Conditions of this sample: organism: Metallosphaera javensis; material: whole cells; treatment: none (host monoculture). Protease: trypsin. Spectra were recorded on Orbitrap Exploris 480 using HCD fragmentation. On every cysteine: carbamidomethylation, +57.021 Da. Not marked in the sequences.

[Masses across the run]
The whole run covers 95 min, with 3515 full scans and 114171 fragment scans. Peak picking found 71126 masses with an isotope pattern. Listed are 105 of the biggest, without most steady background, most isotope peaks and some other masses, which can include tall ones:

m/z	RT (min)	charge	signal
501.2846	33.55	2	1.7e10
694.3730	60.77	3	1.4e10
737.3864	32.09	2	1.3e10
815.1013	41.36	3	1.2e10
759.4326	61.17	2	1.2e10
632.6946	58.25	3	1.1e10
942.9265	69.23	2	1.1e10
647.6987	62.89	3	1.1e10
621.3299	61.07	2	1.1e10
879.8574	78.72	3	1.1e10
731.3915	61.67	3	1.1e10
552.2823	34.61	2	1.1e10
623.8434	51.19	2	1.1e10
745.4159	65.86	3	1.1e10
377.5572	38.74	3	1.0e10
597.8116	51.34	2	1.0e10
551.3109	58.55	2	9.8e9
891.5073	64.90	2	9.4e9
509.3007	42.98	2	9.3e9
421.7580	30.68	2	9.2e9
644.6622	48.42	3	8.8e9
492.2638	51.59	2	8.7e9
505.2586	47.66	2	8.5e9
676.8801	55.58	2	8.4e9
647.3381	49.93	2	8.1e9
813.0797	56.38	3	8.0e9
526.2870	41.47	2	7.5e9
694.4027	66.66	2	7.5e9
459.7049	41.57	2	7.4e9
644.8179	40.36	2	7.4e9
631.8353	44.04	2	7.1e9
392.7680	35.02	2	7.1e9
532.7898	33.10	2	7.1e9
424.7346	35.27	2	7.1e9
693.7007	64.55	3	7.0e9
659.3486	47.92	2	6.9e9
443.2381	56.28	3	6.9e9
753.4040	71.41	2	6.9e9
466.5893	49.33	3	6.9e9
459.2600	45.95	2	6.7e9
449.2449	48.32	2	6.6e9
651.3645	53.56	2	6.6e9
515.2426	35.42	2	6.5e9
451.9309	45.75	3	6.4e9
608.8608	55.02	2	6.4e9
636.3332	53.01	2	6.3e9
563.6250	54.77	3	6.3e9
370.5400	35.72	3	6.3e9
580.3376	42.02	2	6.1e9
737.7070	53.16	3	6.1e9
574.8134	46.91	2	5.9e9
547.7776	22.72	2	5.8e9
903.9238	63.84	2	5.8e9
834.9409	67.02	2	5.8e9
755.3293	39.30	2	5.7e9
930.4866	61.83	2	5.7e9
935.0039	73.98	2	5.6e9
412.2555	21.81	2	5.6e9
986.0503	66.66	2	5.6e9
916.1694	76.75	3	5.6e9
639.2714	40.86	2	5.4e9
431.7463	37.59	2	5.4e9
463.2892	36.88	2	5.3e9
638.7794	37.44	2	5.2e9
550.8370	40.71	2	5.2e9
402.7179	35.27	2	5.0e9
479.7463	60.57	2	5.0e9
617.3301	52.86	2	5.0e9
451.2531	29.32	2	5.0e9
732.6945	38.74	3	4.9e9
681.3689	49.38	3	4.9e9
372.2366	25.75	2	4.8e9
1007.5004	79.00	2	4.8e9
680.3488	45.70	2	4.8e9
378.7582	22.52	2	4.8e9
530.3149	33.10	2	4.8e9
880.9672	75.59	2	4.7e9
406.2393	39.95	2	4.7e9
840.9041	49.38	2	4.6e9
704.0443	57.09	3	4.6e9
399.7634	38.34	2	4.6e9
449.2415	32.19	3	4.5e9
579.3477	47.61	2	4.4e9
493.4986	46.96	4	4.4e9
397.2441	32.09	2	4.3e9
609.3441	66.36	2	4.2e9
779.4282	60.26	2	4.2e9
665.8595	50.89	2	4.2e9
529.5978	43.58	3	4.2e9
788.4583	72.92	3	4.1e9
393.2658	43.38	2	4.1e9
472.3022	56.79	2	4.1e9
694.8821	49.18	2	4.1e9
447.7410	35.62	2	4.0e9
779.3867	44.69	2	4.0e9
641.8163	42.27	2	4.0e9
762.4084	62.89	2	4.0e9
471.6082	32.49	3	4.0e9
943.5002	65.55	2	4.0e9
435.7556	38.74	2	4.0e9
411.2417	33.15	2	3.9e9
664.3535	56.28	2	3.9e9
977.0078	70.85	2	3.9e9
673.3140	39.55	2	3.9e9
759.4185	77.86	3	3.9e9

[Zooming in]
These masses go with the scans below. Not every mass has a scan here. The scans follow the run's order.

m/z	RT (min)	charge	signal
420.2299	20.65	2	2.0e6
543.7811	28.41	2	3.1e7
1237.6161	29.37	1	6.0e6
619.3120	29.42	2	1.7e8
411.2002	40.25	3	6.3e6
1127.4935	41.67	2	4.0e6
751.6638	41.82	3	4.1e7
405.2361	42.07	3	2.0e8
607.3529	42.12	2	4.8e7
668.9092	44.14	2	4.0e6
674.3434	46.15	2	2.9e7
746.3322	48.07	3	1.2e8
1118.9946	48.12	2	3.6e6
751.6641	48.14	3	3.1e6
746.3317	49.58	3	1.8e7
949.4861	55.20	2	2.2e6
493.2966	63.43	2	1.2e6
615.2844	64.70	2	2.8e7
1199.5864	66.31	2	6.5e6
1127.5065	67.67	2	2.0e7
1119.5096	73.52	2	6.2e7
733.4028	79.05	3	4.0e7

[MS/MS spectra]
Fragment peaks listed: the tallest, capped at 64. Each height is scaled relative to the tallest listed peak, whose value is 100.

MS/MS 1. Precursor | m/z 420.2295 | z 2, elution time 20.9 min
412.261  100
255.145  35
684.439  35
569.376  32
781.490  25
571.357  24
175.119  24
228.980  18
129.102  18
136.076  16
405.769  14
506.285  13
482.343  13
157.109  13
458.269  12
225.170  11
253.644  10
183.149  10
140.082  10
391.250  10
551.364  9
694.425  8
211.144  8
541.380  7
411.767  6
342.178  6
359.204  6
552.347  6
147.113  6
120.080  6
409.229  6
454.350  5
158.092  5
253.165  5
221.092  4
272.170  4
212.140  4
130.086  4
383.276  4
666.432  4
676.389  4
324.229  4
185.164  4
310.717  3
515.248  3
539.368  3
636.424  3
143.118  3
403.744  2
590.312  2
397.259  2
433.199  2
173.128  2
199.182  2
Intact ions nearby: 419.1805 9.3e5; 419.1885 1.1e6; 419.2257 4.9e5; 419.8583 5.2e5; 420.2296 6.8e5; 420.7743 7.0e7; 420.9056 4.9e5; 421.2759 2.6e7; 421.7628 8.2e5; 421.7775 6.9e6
Proposed peptide: YGLPPHR (likely, 75%)
Fragment assignments: 175.119 = y1, 409.229 = y3, 506.285 = y4, 253.644 = y4^2+, 676.389 = y6, 221.092 = b2, 157.109 = y1-18, 158.092 = y1-17, 136.076 = imm. Y

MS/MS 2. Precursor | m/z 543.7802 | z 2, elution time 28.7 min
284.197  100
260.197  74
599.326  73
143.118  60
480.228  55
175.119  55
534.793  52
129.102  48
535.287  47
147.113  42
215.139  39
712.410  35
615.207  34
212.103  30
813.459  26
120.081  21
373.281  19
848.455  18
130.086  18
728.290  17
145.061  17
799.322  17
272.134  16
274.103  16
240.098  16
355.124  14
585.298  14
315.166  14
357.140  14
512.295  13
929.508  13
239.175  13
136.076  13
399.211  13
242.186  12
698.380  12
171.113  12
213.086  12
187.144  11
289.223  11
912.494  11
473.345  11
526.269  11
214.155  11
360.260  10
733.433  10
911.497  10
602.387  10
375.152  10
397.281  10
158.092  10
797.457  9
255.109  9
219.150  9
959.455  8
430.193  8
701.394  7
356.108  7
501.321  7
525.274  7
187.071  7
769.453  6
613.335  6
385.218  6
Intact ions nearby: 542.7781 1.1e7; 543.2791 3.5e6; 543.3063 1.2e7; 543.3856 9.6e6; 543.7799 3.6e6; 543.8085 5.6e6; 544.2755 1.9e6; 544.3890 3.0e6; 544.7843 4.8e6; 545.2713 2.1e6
Proposed peptide: SGETISLSHR (near certain, 99%)
Fragment assignments: 175.119 = y1, 399.211 = y3, 512.295 = y4, 599.326 = y5, 712.410 = y6, 813.459 = y7, 145.061 = b2, 274.103 = b3, 375.152 = b4, 158.092 = y1-17, 357.140 = b4-18

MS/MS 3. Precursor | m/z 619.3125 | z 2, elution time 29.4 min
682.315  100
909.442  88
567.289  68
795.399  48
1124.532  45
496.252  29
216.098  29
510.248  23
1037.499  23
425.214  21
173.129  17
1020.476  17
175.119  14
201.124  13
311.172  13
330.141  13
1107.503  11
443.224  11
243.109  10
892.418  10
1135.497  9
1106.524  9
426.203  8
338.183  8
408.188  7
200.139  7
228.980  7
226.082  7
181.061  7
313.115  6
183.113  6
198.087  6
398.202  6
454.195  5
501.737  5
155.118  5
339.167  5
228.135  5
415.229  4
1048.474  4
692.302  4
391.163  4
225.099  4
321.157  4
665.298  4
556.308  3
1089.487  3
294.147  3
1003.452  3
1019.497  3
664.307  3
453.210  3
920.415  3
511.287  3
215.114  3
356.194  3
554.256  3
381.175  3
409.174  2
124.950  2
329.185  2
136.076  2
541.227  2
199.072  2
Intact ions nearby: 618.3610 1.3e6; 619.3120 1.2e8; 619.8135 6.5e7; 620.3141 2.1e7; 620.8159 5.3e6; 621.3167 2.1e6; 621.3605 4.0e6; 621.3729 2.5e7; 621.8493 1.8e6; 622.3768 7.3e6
Proposed peptide: ISQNLDAASYR (near certain, 99%)
Fragment assignments: 175.119 = y1, 338.183 = y2, 425.214 = y3, 496.252 = y4, 567.289 = y5, 682.315 = y6, 795.399 = y7, 398.202 = y7^2+, 909.442 = y8, 1037.499 = y9, 1124.532 = y10, 201.124 = b2, 329.185 = b3, 443.224 = b4, 556.308 = b5, 321.157 = y2-17, 408.188 = y3-17, 664.307 = y6-18, 892.418 = y8-17, 1019.497 = y9-18, 1020.476 = y9-17, 510.248 = y9-18^2+, 1106.524 = y10-18, 1107.503 = y10-17, 554.256 = y10-17^2+, 183.113 = b2-18, 311.172 = b3-18, 173.129 = a2, 415.229 = a4, 198.087 = internal-SQ-18, 200.139 = internal-NL-28, 215.114 = internal-QN-28, 216.098 = internal-SQ, 228.135 = internal-NL, 243.109 = internal-QN, 330.141 = internal-SQN, 356.194 = internal-QNL, 136.076 = imm. Y

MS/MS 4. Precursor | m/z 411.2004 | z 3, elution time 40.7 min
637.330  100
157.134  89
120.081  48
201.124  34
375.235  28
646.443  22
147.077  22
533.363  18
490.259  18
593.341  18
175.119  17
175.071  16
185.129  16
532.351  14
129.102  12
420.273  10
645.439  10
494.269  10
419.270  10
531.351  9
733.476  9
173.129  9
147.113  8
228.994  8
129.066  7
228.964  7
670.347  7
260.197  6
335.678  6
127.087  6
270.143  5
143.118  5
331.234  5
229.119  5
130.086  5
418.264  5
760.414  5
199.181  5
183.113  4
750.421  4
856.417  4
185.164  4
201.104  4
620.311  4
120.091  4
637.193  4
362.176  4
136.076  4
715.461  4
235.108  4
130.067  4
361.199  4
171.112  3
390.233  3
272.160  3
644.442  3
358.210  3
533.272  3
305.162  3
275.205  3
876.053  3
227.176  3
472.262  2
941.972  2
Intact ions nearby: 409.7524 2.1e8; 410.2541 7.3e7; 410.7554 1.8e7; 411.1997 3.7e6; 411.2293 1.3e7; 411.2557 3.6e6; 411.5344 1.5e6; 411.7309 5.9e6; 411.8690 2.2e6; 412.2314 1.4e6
Proposed peptide: unidentified

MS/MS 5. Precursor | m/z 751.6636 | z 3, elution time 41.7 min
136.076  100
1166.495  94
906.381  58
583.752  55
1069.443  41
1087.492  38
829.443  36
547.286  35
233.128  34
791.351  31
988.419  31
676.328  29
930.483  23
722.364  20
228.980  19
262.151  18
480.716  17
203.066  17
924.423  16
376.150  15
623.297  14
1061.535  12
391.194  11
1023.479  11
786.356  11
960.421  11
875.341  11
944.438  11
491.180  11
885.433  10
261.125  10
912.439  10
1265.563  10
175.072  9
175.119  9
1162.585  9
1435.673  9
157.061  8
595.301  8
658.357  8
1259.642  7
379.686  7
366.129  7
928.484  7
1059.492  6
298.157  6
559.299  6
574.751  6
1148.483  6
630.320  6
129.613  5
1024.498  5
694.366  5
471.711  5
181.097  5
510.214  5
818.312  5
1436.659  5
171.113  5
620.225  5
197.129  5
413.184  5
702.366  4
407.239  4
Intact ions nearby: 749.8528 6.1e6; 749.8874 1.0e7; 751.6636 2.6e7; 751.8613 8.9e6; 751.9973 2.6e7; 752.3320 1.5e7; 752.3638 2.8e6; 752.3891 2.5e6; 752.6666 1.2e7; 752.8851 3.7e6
Proposed peptide: SEYPM[+15.9949]AHGVVPYDDEGVESR (near certain, 99%)
Fragment assignments: 175.119 = y1, 262.151 = y2, 391.194 = y3, 547.286 = y5, 676.328 = y6, 791.351 = y7, 906.381 = y8, 1069.443 = y9, 1166.495 = y10, 583.752 = y10^2+, 1265.563 = y11, 988.419 = b9, 1087.492 = b10, 1148.483 = y10-18, 574.751 = y10-18^2+, 924.423 = b9-64, 960.421 = a9, 1059.492 = a10, 197.129 = internal-VP, 233.128 = internal-YP-28, 261.125 = internal-YP, 376.150 = internal-PYD, 491.180 = internal-PYDD, 510.214 = internal-PM[+15.9949]AHG, 136.076 = imm. Y
Further peaks fit a co-eluting peptide: ENPTMTPVELSER (2+), giving 829.443 = y7, 930.483 = y8, 1061.535 = y9, 1162.585 = y10

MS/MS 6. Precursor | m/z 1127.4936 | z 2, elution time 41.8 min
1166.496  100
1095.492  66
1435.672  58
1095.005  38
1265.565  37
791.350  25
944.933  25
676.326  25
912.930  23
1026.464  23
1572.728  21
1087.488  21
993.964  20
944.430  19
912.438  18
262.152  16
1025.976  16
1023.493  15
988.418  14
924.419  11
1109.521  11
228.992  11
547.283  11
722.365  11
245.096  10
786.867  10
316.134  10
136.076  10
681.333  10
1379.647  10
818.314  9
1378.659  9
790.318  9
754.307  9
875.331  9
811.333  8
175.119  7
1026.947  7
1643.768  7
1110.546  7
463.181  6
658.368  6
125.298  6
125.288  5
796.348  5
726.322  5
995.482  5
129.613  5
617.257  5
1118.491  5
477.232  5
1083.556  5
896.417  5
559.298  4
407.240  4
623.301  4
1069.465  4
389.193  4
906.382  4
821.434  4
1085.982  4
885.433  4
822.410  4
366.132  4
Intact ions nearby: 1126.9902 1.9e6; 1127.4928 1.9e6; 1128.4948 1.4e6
Proposed peptide: SEYPM[+15.9949]AHGVVPYDDEGVESR at M+1 (very likely, 85%)
Fragment assignments: 175.119 = y1, 262.152 = y2, 547.283 = y5, 676.326 = y6, 791.350 = y7, 906.382 = y8, 1166.496 = y10, 1265.565 = y11, 988.418 = b9, 1087.488 = b10, 924.419 = b9-64, 1023.493 = b10-64, 316.134 = internal-PM[+15.9949]A, 136.076 = imm. Y

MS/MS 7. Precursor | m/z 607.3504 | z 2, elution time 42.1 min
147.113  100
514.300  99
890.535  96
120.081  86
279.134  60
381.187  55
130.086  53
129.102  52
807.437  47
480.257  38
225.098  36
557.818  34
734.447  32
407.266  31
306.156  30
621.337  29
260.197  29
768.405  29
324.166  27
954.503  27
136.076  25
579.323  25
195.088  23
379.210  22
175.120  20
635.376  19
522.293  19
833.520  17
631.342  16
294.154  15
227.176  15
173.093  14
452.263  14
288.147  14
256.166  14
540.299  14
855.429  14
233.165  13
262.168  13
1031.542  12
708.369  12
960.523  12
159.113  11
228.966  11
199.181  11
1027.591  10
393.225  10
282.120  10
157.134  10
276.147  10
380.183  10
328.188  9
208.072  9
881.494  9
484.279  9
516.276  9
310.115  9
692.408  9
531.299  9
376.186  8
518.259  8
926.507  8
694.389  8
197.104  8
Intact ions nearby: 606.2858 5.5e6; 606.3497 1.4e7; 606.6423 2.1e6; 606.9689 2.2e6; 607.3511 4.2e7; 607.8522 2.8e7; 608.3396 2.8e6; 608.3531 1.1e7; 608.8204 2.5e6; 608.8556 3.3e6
Proposed peptide: VSHGVVIDFIK (near certain, 99%)
Fragment assignments: 147.113 = y1, 260.197 = y2, 407.266 = y3, 522.293 = y4, 635.376 = y5, 734.447 = y6, 833.520 = y7, 890.535 = y8, 1027.591 = y9, 514.300 = y9^2+, 557.818 = y10^2+, 324.166 = b3, 381.187 = b4, 480.257 = b5, 579.323 = b6, 692.408 = b7, 807.437 = b8, 954.503 = b9, 129.102 = y1-18, 130.086 = y1-17, 306.156 = b3-18, 159.113 = a2, 452.263 = a5, 926.507 = a9, 195.088 = internal-HG, 197.104 = internal-SH-28, 225.098 = internal-SH, 256.166 = internal-GVV, 282.120 = internal-SHG, 294.154 = internal-HGV, 328.188 = internal-VID, 376.186 = internal-IDF, 393.225 = internal-HGVV, 120.081 = imm. F

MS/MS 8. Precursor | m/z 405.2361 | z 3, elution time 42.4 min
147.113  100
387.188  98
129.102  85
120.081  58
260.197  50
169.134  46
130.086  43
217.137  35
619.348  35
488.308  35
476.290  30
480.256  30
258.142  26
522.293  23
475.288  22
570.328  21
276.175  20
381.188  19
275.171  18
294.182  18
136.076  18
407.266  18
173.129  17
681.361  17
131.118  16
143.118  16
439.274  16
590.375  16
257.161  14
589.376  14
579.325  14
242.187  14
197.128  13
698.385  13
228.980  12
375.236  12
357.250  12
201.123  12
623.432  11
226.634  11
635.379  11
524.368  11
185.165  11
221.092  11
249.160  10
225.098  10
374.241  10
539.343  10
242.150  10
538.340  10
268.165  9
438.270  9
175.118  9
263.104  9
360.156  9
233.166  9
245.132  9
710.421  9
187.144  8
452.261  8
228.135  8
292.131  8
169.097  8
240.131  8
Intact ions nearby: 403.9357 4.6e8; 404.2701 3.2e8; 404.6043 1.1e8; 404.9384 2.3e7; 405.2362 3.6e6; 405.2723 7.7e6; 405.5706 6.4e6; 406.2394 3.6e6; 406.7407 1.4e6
The same neutral mass as scan 7, in a different charge state and at about the same time. Shared peaks include scan 7's b4, b5, b6, y1, y2, y3, y4 and y5.
Proposed peptide: VSHGVVIDFIK (near certain, 99%)
Fragment assignments: 147.113 = y1, 260.197 = y2, 407.266 = y3, 522.293 = y4, 635.379 = y5, 381.188 = b4, 480.256 = b5, 579.325 = b6, 129.102 = y1-18, 130.086 = y1-17, 242.187 = y2-18, 169.097 = b2-18, 452.261 = a5, 120.081 = imm. F

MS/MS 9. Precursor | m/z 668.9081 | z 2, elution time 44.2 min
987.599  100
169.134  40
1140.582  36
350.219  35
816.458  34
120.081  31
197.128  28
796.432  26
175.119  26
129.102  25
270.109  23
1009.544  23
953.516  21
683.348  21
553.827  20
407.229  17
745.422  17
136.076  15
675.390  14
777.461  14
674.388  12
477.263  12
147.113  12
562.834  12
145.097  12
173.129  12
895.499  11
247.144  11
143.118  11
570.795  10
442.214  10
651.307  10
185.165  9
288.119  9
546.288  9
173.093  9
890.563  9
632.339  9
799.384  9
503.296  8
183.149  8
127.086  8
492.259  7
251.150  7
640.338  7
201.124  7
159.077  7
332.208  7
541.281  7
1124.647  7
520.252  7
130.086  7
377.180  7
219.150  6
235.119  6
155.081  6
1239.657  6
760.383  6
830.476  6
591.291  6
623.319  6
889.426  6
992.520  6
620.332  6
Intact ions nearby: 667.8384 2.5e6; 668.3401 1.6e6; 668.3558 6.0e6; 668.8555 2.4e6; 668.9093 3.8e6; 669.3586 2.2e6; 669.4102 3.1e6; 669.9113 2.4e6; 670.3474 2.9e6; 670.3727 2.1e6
Proposed peptide: VIHPIYIVVAGR (very likely, 85%)
Fragment assignments: 175.119 = y1, 777.461 = y7, 987.599 = y9, 562.834 = y10^2+, 350.219 = b3, 332.208 = b3-18, 185.165 = a2, 136.076 = imm. Y

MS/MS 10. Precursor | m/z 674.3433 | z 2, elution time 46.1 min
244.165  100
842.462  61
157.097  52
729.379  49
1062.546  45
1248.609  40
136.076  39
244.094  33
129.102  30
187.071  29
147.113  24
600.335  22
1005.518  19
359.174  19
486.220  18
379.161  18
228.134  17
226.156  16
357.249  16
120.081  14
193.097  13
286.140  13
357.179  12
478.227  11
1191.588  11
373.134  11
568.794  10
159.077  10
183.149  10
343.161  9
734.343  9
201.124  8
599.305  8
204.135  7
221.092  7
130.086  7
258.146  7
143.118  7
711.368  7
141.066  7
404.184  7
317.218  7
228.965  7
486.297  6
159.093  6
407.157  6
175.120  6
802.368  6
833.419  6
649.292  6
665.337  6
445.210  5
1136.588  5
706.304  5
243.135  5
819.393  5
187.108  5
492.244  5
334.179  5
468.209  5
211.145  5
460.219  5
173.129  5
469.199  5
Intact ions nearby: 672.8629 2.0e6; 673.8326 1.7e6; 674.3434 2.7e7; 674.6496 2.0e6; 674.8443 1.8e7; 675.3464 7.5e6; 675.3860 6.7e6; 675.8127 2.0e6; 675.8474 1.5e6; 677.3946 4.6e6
Proposed peptide: VGEGYLENELPK (near certain, 99%)
Fragment assignments: 147.113 = y1, 244.165 = y2, 357.249 = y3, 486.297 = y4, 600.335 = y5, 729.379 = y6, 842.462 = y7, 1005.518 = y8, 1062.546 = y9, 1191.588 = y10, 1248.609 = y11, 157.097 = b2, 286.140 = b3, 343.161 = b4, 130.086 = y1-17, 226.156 = y2-18, 711.368 = y6-18, 129.102 = a2, 258.146 = a3, 665.337 = precursor-18^2+, 159.077 = internal-GE-28, 183.149 = internal-LP-28, 187.071 = internal-GE, 193.097 = internal-GY-28, 211.145 = internal-LP, 221.092 = internal-GY, 243.135 = internal-LE, 244.094 = internal-EN, 334.179 = internal-GYL, 357.179 = internal-LEN, 373.134 = internal-ENE, 407.157 = internal-GEGY, 486.220 = internal-LENE, 136.076 = imm. Y

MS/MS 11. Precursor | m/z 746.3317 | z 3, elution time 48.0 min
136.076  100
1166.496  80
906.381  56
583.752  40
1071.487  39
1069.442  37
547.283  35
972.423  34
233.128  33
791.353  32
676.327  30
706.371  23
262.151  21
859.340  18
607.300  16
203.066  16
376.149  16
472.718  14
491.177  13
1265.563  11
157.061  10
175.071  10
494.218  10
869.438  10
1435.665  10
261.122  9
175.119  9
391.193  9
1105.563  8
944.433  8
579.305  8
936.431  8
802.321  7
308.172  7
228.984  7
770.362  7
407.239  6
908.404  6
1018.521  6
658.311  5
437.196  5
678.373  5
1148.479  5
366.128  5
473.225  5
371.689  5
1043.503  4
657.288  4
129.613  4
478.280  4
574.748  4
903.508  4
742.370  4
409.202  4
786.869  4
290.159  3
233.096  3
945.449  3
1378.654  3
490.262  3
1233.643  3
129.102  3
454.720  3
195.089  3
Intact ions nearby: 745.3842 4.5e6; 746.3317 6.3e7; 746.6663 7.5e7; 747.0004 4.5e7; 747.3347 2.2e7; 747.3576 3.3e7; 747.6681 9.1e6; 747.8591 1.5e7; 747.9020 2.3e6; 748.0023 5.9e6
Against scan 5, this peptide measures about 16.00 Da lighter. Shared peaks include that scan's y5, y6, y7, y8, y9, y10, y10^2+ and y11. Moved by the same mass: scan 5's b9 to 972.423, b10 to 1071.487.
Proposed peptide: SEYPMAHGVVPYDDEGVESR (near certain, 99%)
Fragment assignments: 175.119 = y1, 262.151 = y2, 391.193 = y3, 490.262 = y4, 547.283 = y5, 676.327 = y6, 791.353 = y7, 906.381 = y8, 1069.442 = y9, 1166.496 = y10, 583.752 = y10^2+, 1265.563 = y11, 972.423 = b9, 1071.487 = b10, 658.311 = y6-18, 1148.479 = y10-18, 574.748 = y10-18^2+, 944.433 = a9, 1043.503 = a10, 195.089 = internal-HG, 233.128 = internal-YP-28, 261.122 = internal-YP, 376.149 = internal-PYD, 437.196 = internal-PMAH, 491.177 = internal-PYDD, 494.218 = internal-PMAHG, 136.076 = imm. Y

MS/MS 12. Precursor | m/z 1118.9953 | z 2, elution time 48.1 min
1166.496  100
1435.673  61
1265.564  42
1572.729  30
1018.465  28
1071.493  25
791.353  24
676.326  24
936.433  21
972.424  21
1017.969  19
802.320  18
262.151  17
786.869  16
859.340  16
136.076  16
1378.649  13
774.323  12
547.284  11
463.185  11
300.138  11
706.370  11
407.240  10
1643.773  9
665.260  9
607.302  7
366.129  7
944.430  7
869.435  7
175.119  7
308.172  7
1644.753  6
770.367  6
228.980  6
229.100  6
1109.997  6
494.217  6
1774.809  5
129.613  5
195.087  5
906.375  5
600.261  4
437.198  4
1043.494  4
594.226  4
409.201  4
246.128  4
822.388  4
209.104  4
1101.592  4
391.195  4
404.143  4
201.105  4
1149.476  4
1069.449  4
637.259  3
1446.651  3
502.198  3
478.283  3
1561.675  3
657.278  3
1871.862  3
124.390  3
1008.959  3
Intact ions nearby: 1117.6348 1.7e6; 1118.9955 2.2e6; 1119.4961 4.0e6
The same neutral mass as scan 11, at another charge and at about the same time. Recurring here: that scan's y3, y5, y6, y7, y8, y9, y10 and y11.
Proposed peptide: SEYPMAHGVVPYDDEGVESR (near certain, 99%)
Fragment assignments: 175.119 = y1, 262.151 = y2, 391.195 = y3, 547.284 = y5, 676.326 = y6, 791.353 = y7, 906.375 = y8, 1069.449 = y9, 1166.496 = y10, 1265.564 = y11, 972.424 = b9, 1071.493 = b10, 1561.675 = b14, 774.323 = y7-17, 1149.476 = y10-17, 944.430 = a9, 1043.494 = a10, 1109.997 = precursor-18^2+, 195.087 = internal-HG, 201.105 = internal-PM-28, 209.104 = internal-AH, 229.100 = internal-PM, 300.138 = internal-PMA, 437.198 = internal-PMAH, 494.217 = internal-PMAHG, 136.076 = imm. Y

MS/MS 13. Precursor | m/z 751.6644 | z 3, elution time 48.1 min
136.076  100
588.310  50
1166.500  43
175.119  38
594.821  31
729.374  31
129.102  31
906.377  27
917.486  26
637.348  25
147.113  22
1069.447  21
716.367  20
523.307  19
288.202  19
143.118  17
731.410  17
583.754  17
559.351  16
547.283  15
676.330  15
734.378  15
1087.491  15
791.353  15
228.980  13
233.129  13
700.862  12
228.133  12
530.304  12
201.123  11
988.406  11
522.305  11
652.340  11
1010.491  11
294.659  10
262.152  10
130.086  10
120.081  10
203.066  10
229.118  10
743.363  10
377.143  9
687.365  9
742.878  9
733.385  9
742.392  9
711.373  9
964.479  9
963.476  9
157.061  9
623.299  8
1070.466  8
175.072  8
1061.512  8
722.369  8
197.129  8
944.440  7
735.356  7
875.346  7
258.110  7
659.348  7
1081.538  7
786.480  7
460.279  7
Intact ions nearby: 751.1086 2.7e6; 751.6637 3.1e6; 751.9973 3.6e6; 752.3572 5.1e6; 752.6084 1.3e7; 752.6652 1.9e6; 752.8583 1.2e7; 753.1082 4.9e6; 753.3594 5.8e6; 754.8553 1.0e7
The same precursor as scan 5, but 6 min later. Shared peaks include scan 5's y2, y5, y6, y7, y8, y9, y10 and y10^2+.
Proposed peptide: SEYPM[+15.9949]AHGVVPYDDEGVESR (very likely, 90%)
Fragment assignments: 175.119 = y1, 262.152 = y2, 547.283 = y5, 676.330 = y6, 791.353 = y7, 906.377 = y8, 1069.447 = y9, 1166.500 = y10, 583.754 = y10^2+, 1087.491 = b10, 136.076 = imm. Y

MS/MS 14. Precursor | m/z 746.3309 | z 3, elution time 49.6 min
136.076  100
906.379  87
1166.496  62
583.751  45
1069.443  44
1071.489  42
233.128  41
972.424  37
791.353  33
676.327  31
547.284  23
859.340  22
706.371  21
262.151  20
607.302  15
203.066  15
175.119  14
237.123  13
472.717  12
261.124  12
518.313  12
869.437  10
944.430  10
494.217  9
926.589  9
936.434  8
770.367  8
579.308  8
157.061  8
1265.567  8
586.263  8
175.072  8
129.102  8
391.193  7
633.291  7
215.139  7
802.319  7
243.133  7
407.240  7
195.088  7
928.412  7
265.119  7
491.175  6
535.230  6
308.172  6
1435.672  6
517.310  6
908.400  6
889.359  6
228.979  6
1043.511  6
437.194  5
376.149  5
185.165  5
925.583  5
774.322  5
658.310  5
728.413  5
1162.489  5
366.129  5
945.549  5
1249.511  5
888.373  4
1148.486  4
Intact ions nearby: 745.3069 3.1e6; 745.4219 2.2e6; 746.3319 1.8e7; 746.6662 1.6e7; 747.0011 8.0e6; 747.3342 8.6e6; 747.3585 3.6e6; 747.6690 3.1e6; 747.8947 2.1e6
Same precursor as scan 11, but 2 min later. Recurring here: scan 11's y5, y6, y7, y8, y9, y10, y10^2+ and y11.
Proposed peptide: SEYPMAHGVVPYDDEGVESR (near certain, 99%)
Fragment assignments: 175.119 = y1, 262.151 = y2, 391.193 = y3, 547.284 = y5, 676.327 = y6, 791.353 = y7, 906.379 = y8, 1069.443 = y9, 535.230 = y9^2+, 1166.496 = y10, 583.751 = y10^2+, 1265.567 = y11, 633.291 = y11^2+, 972.424 = b9, 1071.489 = b10, 237.123 = y4-17^2+, 658.310 = y6-18, 774.322 = y7-17, 888.373 = y8-18, 889.359 = y8-17, 1148.486 = y10-18, 944.430 = a9, 195.088 = internal-HG, 233.128 = internal-YP-28, 261.124 = internal-YP, 376.149 = internal-PYD, 437.194 = internal-PMAH, 491.175 = internal-PYDD, 494.217 = internal-PMAHG, 136.076 = imm. Y

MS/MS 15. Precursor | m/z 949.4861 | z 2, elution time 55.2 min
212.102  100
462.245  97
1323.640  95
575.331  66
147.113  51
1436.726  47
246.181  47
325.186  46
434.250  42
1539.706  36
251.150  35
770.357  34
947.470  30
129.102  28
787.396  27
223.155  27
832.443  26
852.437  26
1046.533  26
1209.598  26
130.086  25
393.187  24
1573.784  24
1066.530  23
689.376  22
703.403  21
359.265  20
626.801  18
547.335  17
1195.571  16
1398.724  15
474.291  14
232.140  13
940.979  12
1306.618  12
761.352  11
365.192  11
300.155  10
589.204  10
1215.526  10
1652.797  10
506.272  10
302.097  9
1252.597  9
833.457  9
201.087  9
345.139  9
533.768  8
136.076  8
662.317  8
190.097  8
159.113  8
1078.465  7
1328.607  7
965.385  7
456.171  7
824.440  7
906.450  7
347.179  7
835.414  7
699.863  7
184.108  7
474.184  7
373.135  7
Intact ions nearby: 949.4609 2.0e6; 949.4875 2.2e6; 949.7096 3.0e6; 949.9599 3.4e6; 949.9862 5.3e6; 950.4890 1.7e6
Proposed peptide: PNIHINYVDEGATDIVK (near certain, 99%)
Fragment assignments: 147.113 = y1, 246.181 = y2, 359.265 = y3, 474.291 = y4, 703.403 = y7, 832.443 = y8, 947.470 = y9, 1046.533 = y10, 1209.598 = y11, 1436.726 = y13, 1573.784 = y14, 787.396 = y14^2+, 212.102 = b2, 325.186 = b3, 462.245 = b4, 575.331 = b5, 689.376 = b6, 852.437 = b7, 1066.530 = b9, 533.768 = b9^2+, 1195.571 = b10, 1252.597 = b11, 626.801 = b11^2+, 1323.640 = b12, 662.317 = b12^2+, 1539.706 = b14, 770.357 = b14^2+, 1652.797 = b15, 129.102 = y1-18, 130.086 = y1-17, 835.414 = b7-17, 761.352 = b14-18^2+, 184.108 = a2, 434.250 = a4, 547.335 = a5, 824.440 = a7, 940.979 = precursor-17^2+, 223.155 = internal-IH-28, 251.150 = internal-IH, 302.097 = internal-DEG, 345.139 = internal-GATD, 365.192 = internal-NIH, 373.135 = internal-DEGA, 136.076 = imm. Y

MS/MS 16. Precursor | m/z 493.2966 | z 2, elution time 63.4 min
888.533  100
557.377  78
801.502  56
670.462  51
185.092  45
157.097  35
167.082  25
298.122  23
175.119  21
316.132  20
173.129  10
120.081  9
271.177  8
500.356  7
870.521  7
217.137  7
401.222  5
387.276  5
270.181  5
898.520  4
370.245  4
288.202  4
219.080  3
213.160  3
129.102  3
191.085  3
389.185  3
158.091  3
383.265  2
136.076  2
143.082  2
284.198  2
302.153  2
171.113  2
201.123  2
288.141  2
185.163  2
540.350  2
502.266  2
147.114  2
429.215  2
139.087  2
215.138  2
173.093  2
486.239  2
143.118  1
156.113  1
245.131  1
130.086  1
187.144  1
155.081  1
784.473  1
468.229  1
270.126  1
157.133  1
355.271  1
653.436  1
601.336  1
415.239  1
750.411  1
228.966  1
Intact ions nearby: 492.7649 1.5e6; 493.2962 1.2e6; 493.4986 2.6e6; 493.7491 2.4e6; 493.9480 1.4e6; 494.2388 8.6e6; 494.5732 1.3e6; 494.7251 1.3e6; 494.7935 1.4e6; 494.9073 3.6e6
Proposed peptide: PSMIGIVLR (near certain, 99%)
Fragment assignments: 175.119 = y1, 288.202 = y2, 500.356 = y4, 557.377 = y5, 670.462 = y6, 801.502 = y7, 888.533 = y8, 185.092 = b2, 316.132 = b3, 429.215 = b4, 486.239 = b5, 158.091 = y1-17, 271.177 = y2-17, 370.245 = y3-17, 540.350 = y5-17, 653.436 = y6-17, 784.473 = y7-17, 870.521 = y8-18, 167.082 = b2-18, 298.122 = b3-18, 468.229 = b5-18, 157.097 = a2, 288.141 = a3, 401.222 = a4, 143.118 = internal-IG-28, 171.113 = internal-IG, 185.163 = internal-IV-28, 191.085 = internal-SM-28, 213.160 = internal-IV, 217.137 = internal-MI-28, 219.080 = internal-SM, 245.131 = internal-MI, 270.181 = internal-GIV, 284.198 = internal-IGI, 302.153 = internal-MIG, 383.265 = internal-IGIV, 389.185 = internal-SMIG, 415.239 = internal-MIGI

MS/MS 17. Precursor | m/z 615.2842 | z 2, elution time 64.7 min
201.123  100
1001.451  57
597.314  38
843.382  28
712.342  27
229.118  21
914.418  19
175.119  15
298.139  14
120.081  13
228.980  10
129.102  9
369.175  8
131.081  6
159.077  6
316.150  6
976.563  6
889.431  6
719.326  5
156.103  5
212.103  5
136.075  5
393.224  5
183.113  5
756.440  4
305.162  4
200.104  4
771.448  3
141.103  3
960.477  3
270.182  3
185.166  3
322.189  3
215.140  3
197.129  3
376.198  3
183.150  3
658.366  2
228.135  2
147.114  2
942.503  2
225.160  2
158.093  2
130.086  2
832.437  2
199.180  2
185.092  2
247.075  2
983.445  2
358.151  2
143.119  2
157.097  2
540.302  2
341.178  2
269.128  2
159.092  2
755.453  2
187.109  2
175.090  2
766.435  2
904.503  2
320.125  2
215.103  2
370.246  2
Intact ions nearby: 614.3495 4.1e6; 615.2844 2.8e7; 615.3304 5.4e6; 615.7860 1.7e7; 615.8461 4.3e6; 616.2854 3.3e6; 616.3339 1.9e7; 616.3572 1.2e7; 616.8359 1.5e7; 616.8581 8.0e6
Proposed peptide: no confident match

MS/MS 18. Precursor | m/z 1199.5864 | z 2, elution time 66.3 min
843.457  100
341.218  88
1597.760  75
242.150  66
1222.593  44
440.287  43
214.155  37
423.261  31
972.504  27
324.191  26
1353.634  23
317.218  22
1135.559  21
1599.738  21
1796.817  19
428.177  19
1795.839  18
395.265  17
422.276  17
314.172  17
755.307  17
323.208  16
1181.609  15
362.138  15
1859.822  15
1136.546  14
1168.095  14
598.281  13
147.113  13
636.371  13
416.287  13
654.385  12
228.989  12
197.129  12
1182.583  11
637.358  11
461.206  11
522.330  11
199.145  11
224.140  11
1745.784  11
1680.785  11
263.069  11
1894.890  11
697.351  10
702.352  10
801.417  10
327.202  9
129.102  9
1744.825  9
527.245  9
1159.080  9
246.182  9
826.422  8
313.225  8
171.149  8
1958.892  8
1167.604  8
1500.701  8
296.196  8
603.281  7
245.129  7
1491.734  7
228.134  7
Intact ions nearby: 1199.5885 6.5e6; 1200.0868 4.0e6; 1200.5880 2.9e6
Proposed peptide: QLVIVDMPFMSYEPSNEVAVK at M+2 (likely, 65%); alternatively QLIVVDMPFMSYEPSNEVAVK at M+2 (long shot, 5%)
Fragment assignments (best match): 147.113 = y1, 246.182 = y2, 317.218 = y3, 416.287 = y4, 843.457 = y8, 972.504 = y9, 1135.559 = y10, 1222.593 = y11, 1353.634 = y12, 1500.701 = y13, 1597.760 = y14, 242.150 = b2, 341.218 = b3, 129.102 = y1-18, 224.140 = b2-18, 323.208 = b3-18, 324.191 = b3-17, 214.155 = a2, 313.225 = a3, 245.129 = internal-PF, 428.177 = internal-EPSN, 527.245 = internal-PSNEV, 598.281 = internal-PSNEVA, 755.307 = internal-PFMSYE

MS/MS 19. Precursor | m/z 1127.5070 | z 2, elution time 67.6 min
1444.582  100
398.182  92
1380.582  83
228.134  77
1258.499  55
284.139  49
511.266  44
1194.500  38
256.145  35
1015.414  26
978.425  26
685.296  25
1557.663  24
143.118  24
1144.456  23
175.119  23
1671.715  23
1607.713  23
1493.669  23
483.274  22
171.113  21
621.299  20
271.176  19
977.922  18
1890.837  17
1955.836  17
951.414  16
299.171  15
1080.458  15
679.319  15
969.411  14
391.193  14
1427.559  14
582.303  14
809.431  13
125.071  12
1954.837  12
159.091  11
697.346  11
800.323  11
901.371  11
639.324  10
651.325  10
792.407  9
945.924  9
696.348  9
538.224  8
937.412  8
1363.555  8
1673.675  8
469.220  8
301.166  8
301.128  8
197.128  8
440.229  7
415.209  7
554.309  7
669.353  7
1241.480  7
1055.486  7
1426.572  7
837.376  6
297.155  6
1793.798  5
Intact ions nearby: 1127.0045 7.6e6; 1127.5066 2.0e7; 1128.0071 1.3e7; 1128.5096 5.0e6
Proposed peptide: AVGAPWNIWNENTDFM[+15.9949]SER at M+1 (near certain, 99%)
Fragment assignments: 175.119 = y1, 391.193 = y3, 538.224 = y4, 685.296 = y5, 800.323 = y6, 901.371 = y7, 1015.414 = y8, 1144.456 = y9, 1258.499 = y10, 1444.582 = y11, 1557.663 = y12, 1671.715 = y13, 1954.837 = y15, 977.922 = y15^2+, 171.113 = b2, 228.134 = b3, 299.171 = b4, 582.303 = b6, 696.348 = b7, 809.431 = b8, 621.299 = y5-64, 837.376 = y7-64, 951.414 = y8-64, 1080.458 = y9-64, 1194.500 = y10-64, 1241.480 = y10-17, 1380.582 = y11-64, 1426.572 = y11-18, 1427.559 = y11-17, 1493.669 = y12-64, 1607.713 = y13-64, 1890.837 = y15-64, 945.924 = y15-64^2+, 969.411 = y15-17^2+, 679.319 = b7-17, 792.407 = b8-17, 143.118 = a2, 271.176 = a4, 554.309 = a6, 256.145 = internal-PW-28, 284.139 = internal-PW, 301.128 = internal-WN, 398.182 = internal-PWN, 469.220 = internal-APWN, 511.266 = internal-PWNI, 697.346 = internal-PWNIW, 159.091 = imm. W, 978.425 = y15^2+ M+1, 1955.836 = y15 M+1

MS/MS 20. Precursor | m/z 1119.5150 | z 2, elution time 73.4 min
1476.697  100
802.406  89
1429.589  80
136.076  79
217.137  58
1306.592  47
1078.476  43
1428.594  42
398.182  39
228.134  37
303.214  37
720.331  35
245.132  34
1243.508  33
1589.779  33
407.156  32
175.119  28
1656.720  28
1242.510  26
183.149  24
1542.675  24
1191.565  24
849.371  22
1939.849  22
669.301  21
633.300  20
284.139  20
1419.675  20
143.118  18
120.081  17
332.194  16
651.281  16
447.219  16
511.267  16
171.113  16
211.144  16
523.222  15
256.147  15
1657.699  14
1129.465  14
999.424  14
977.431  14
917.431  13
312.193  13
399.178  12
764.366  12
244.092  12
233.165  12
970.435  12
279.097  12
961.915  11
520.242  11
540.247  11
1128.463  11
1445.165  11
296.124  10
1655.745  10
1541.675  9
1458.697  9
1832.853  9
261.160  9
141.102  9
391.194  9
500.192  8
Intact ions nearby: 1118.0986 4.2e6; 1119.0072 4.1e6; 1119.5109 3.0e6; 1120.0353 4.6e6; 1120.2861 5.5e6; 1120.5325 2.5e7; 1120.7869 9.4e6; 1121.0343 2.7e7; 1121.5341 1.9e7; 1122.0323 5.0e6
Proposed peptide: AVGAPWN[+0.9840]IWNENTDFMSER (likely, 70%); alternatively AVGAPWNIWNENTDFMSER at M+1 (long shot, 15%)
Fragment assignments (best match): 175.119 = y1, 391.194 = y3, 669.301 = y5, 999.424 = y8, 1128.463 = y9, 1242.510 = y10, 1428.594 = y11, 1541.675 = y12, 1656.720 = y13, 1939.849 = y15, 970.435 = y15^2+, 171.113 = b2, 228.134 = b3, 961.915 = y15-17^2+, 143.118 = a2, 120.081 = imm. F, 1129.465 = y9 M+1, 1243.508 = y10 M+1

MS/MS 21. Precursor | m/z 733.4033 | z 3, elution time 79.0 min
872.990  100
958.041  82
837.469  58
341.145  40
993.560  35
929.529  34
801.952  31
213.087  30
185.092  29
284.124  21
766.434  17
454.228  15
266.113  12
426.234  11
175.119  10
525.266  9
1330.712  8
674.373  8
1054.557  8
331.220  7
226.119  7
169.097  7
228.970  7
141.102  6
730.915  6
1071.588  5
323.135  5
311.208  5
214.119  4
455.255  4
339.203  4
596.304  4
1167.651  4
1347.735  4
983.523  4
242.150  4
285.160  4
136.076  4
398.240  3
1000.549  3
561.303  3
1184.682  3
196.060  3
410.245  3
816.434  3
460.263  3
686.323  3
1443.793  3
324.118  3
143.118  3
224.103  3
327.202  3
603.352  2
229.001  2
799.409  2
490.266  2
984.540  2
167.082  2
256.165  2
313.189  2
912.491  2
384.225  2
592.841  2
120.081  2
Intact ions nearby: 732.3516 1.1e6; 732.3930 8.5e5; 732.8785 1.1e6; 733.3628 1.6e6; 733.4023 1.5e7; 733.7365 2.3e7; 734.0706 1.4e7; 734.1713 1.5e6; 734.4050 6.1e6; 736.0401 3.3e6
Proposed peptide: DPAGLAAAAIYIAALLNEERR (near certain, 99%)
Fragment assignments: 175.119 = y1, 331.220 = y2, 460.263 = y3, 816.434 = y6, 1000.549 = y8, 1071.588 = y9, 1184.682 = y10, 592.841 = y10^2+, 1347.735 = y11, 674.373 = y11^2+, 730.915 = y12^2+, 766.434 = y13^2+, 801.952 = y14^2+, 837.469 = y15^2+, 872.990 = y16^2+, 958.041 = y18^2+, 993.560 = y19^2+, 213.087 = b2, 284.124 = b3, 341.145 = b4, 454.228 = b5, 525.266 = b6, 596.304 = b7, 686.323 = y5-17, 799.409 = y6-17, 912.491 = y7-17, 983.523 = y8-17, 1054.557 = y9-17, 1167.651 = y10-17, 1330.712 = y11-17, 1443.793 = y12-17, 266.113 = b3-18, 323.135 = b4-18, 185.092 = a2, 426.234 = a5, 141.102 = internal-PA-28, 169.097 = internal-PA, 214.119 = internal-AAA, 226.119 = internal-PAG, 242.150 = internal-AGL, 256.165 = internal-LAA, 313.189 = internal-AGLA, 327.202 = internal-LAAA, 339.203 = internal-PAGL, 136.076 = imm. Y

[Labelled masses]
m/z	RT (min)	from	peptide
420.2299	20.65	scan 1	YGLPPHR (uncertain)
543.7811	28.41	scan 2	SGETISLSHR
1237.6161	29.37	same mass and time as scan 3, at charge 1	ISQNLDAASYR
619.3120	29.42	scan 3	ISQNLDAASYR
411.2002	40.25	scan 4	not assigned
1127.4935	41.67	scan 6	SEYPM[+15.9949]AHGVVPYDDEGVESR at M+1
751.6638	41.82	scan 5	SEYPM[+15.9949]AHGVVPYDDEGVESR
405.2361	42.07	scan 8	VSHGVVIDFIK
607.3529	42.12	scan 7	VSHGVVIDFIK
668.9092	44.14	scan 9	VIHPIYIVVAGR
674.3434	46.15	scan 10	VGEGYLENELPK
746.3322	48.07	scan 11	SEYPMAHGVVPYDDEGVESR
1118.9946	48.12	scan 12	SEYPMAHGVVPYDDEGVESR
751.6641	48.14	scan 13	SEYPM[+15.9949]AHGVVPYDDEGVESR
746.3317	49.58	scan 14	SEYPMAHGVVPYDDEGVESR
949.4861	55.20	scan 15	PNIHINYVDEGATDIVK
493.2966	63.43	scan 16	PSMIGIVLR
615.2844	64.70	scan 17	not assigned
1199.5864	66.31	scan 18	QLVIVDMPFMSYEPSNEVAVK at M+2 (uncertain)
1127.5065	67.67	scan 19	AVGAPWNIWNENTDFM[+15.9949]SER at M+1
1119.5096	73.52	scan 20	AVGAPWN[+0.9840]IWNENTDFMSER (uncertain)
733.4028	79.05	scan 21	DPAGLAAAAIYIAALLNEERR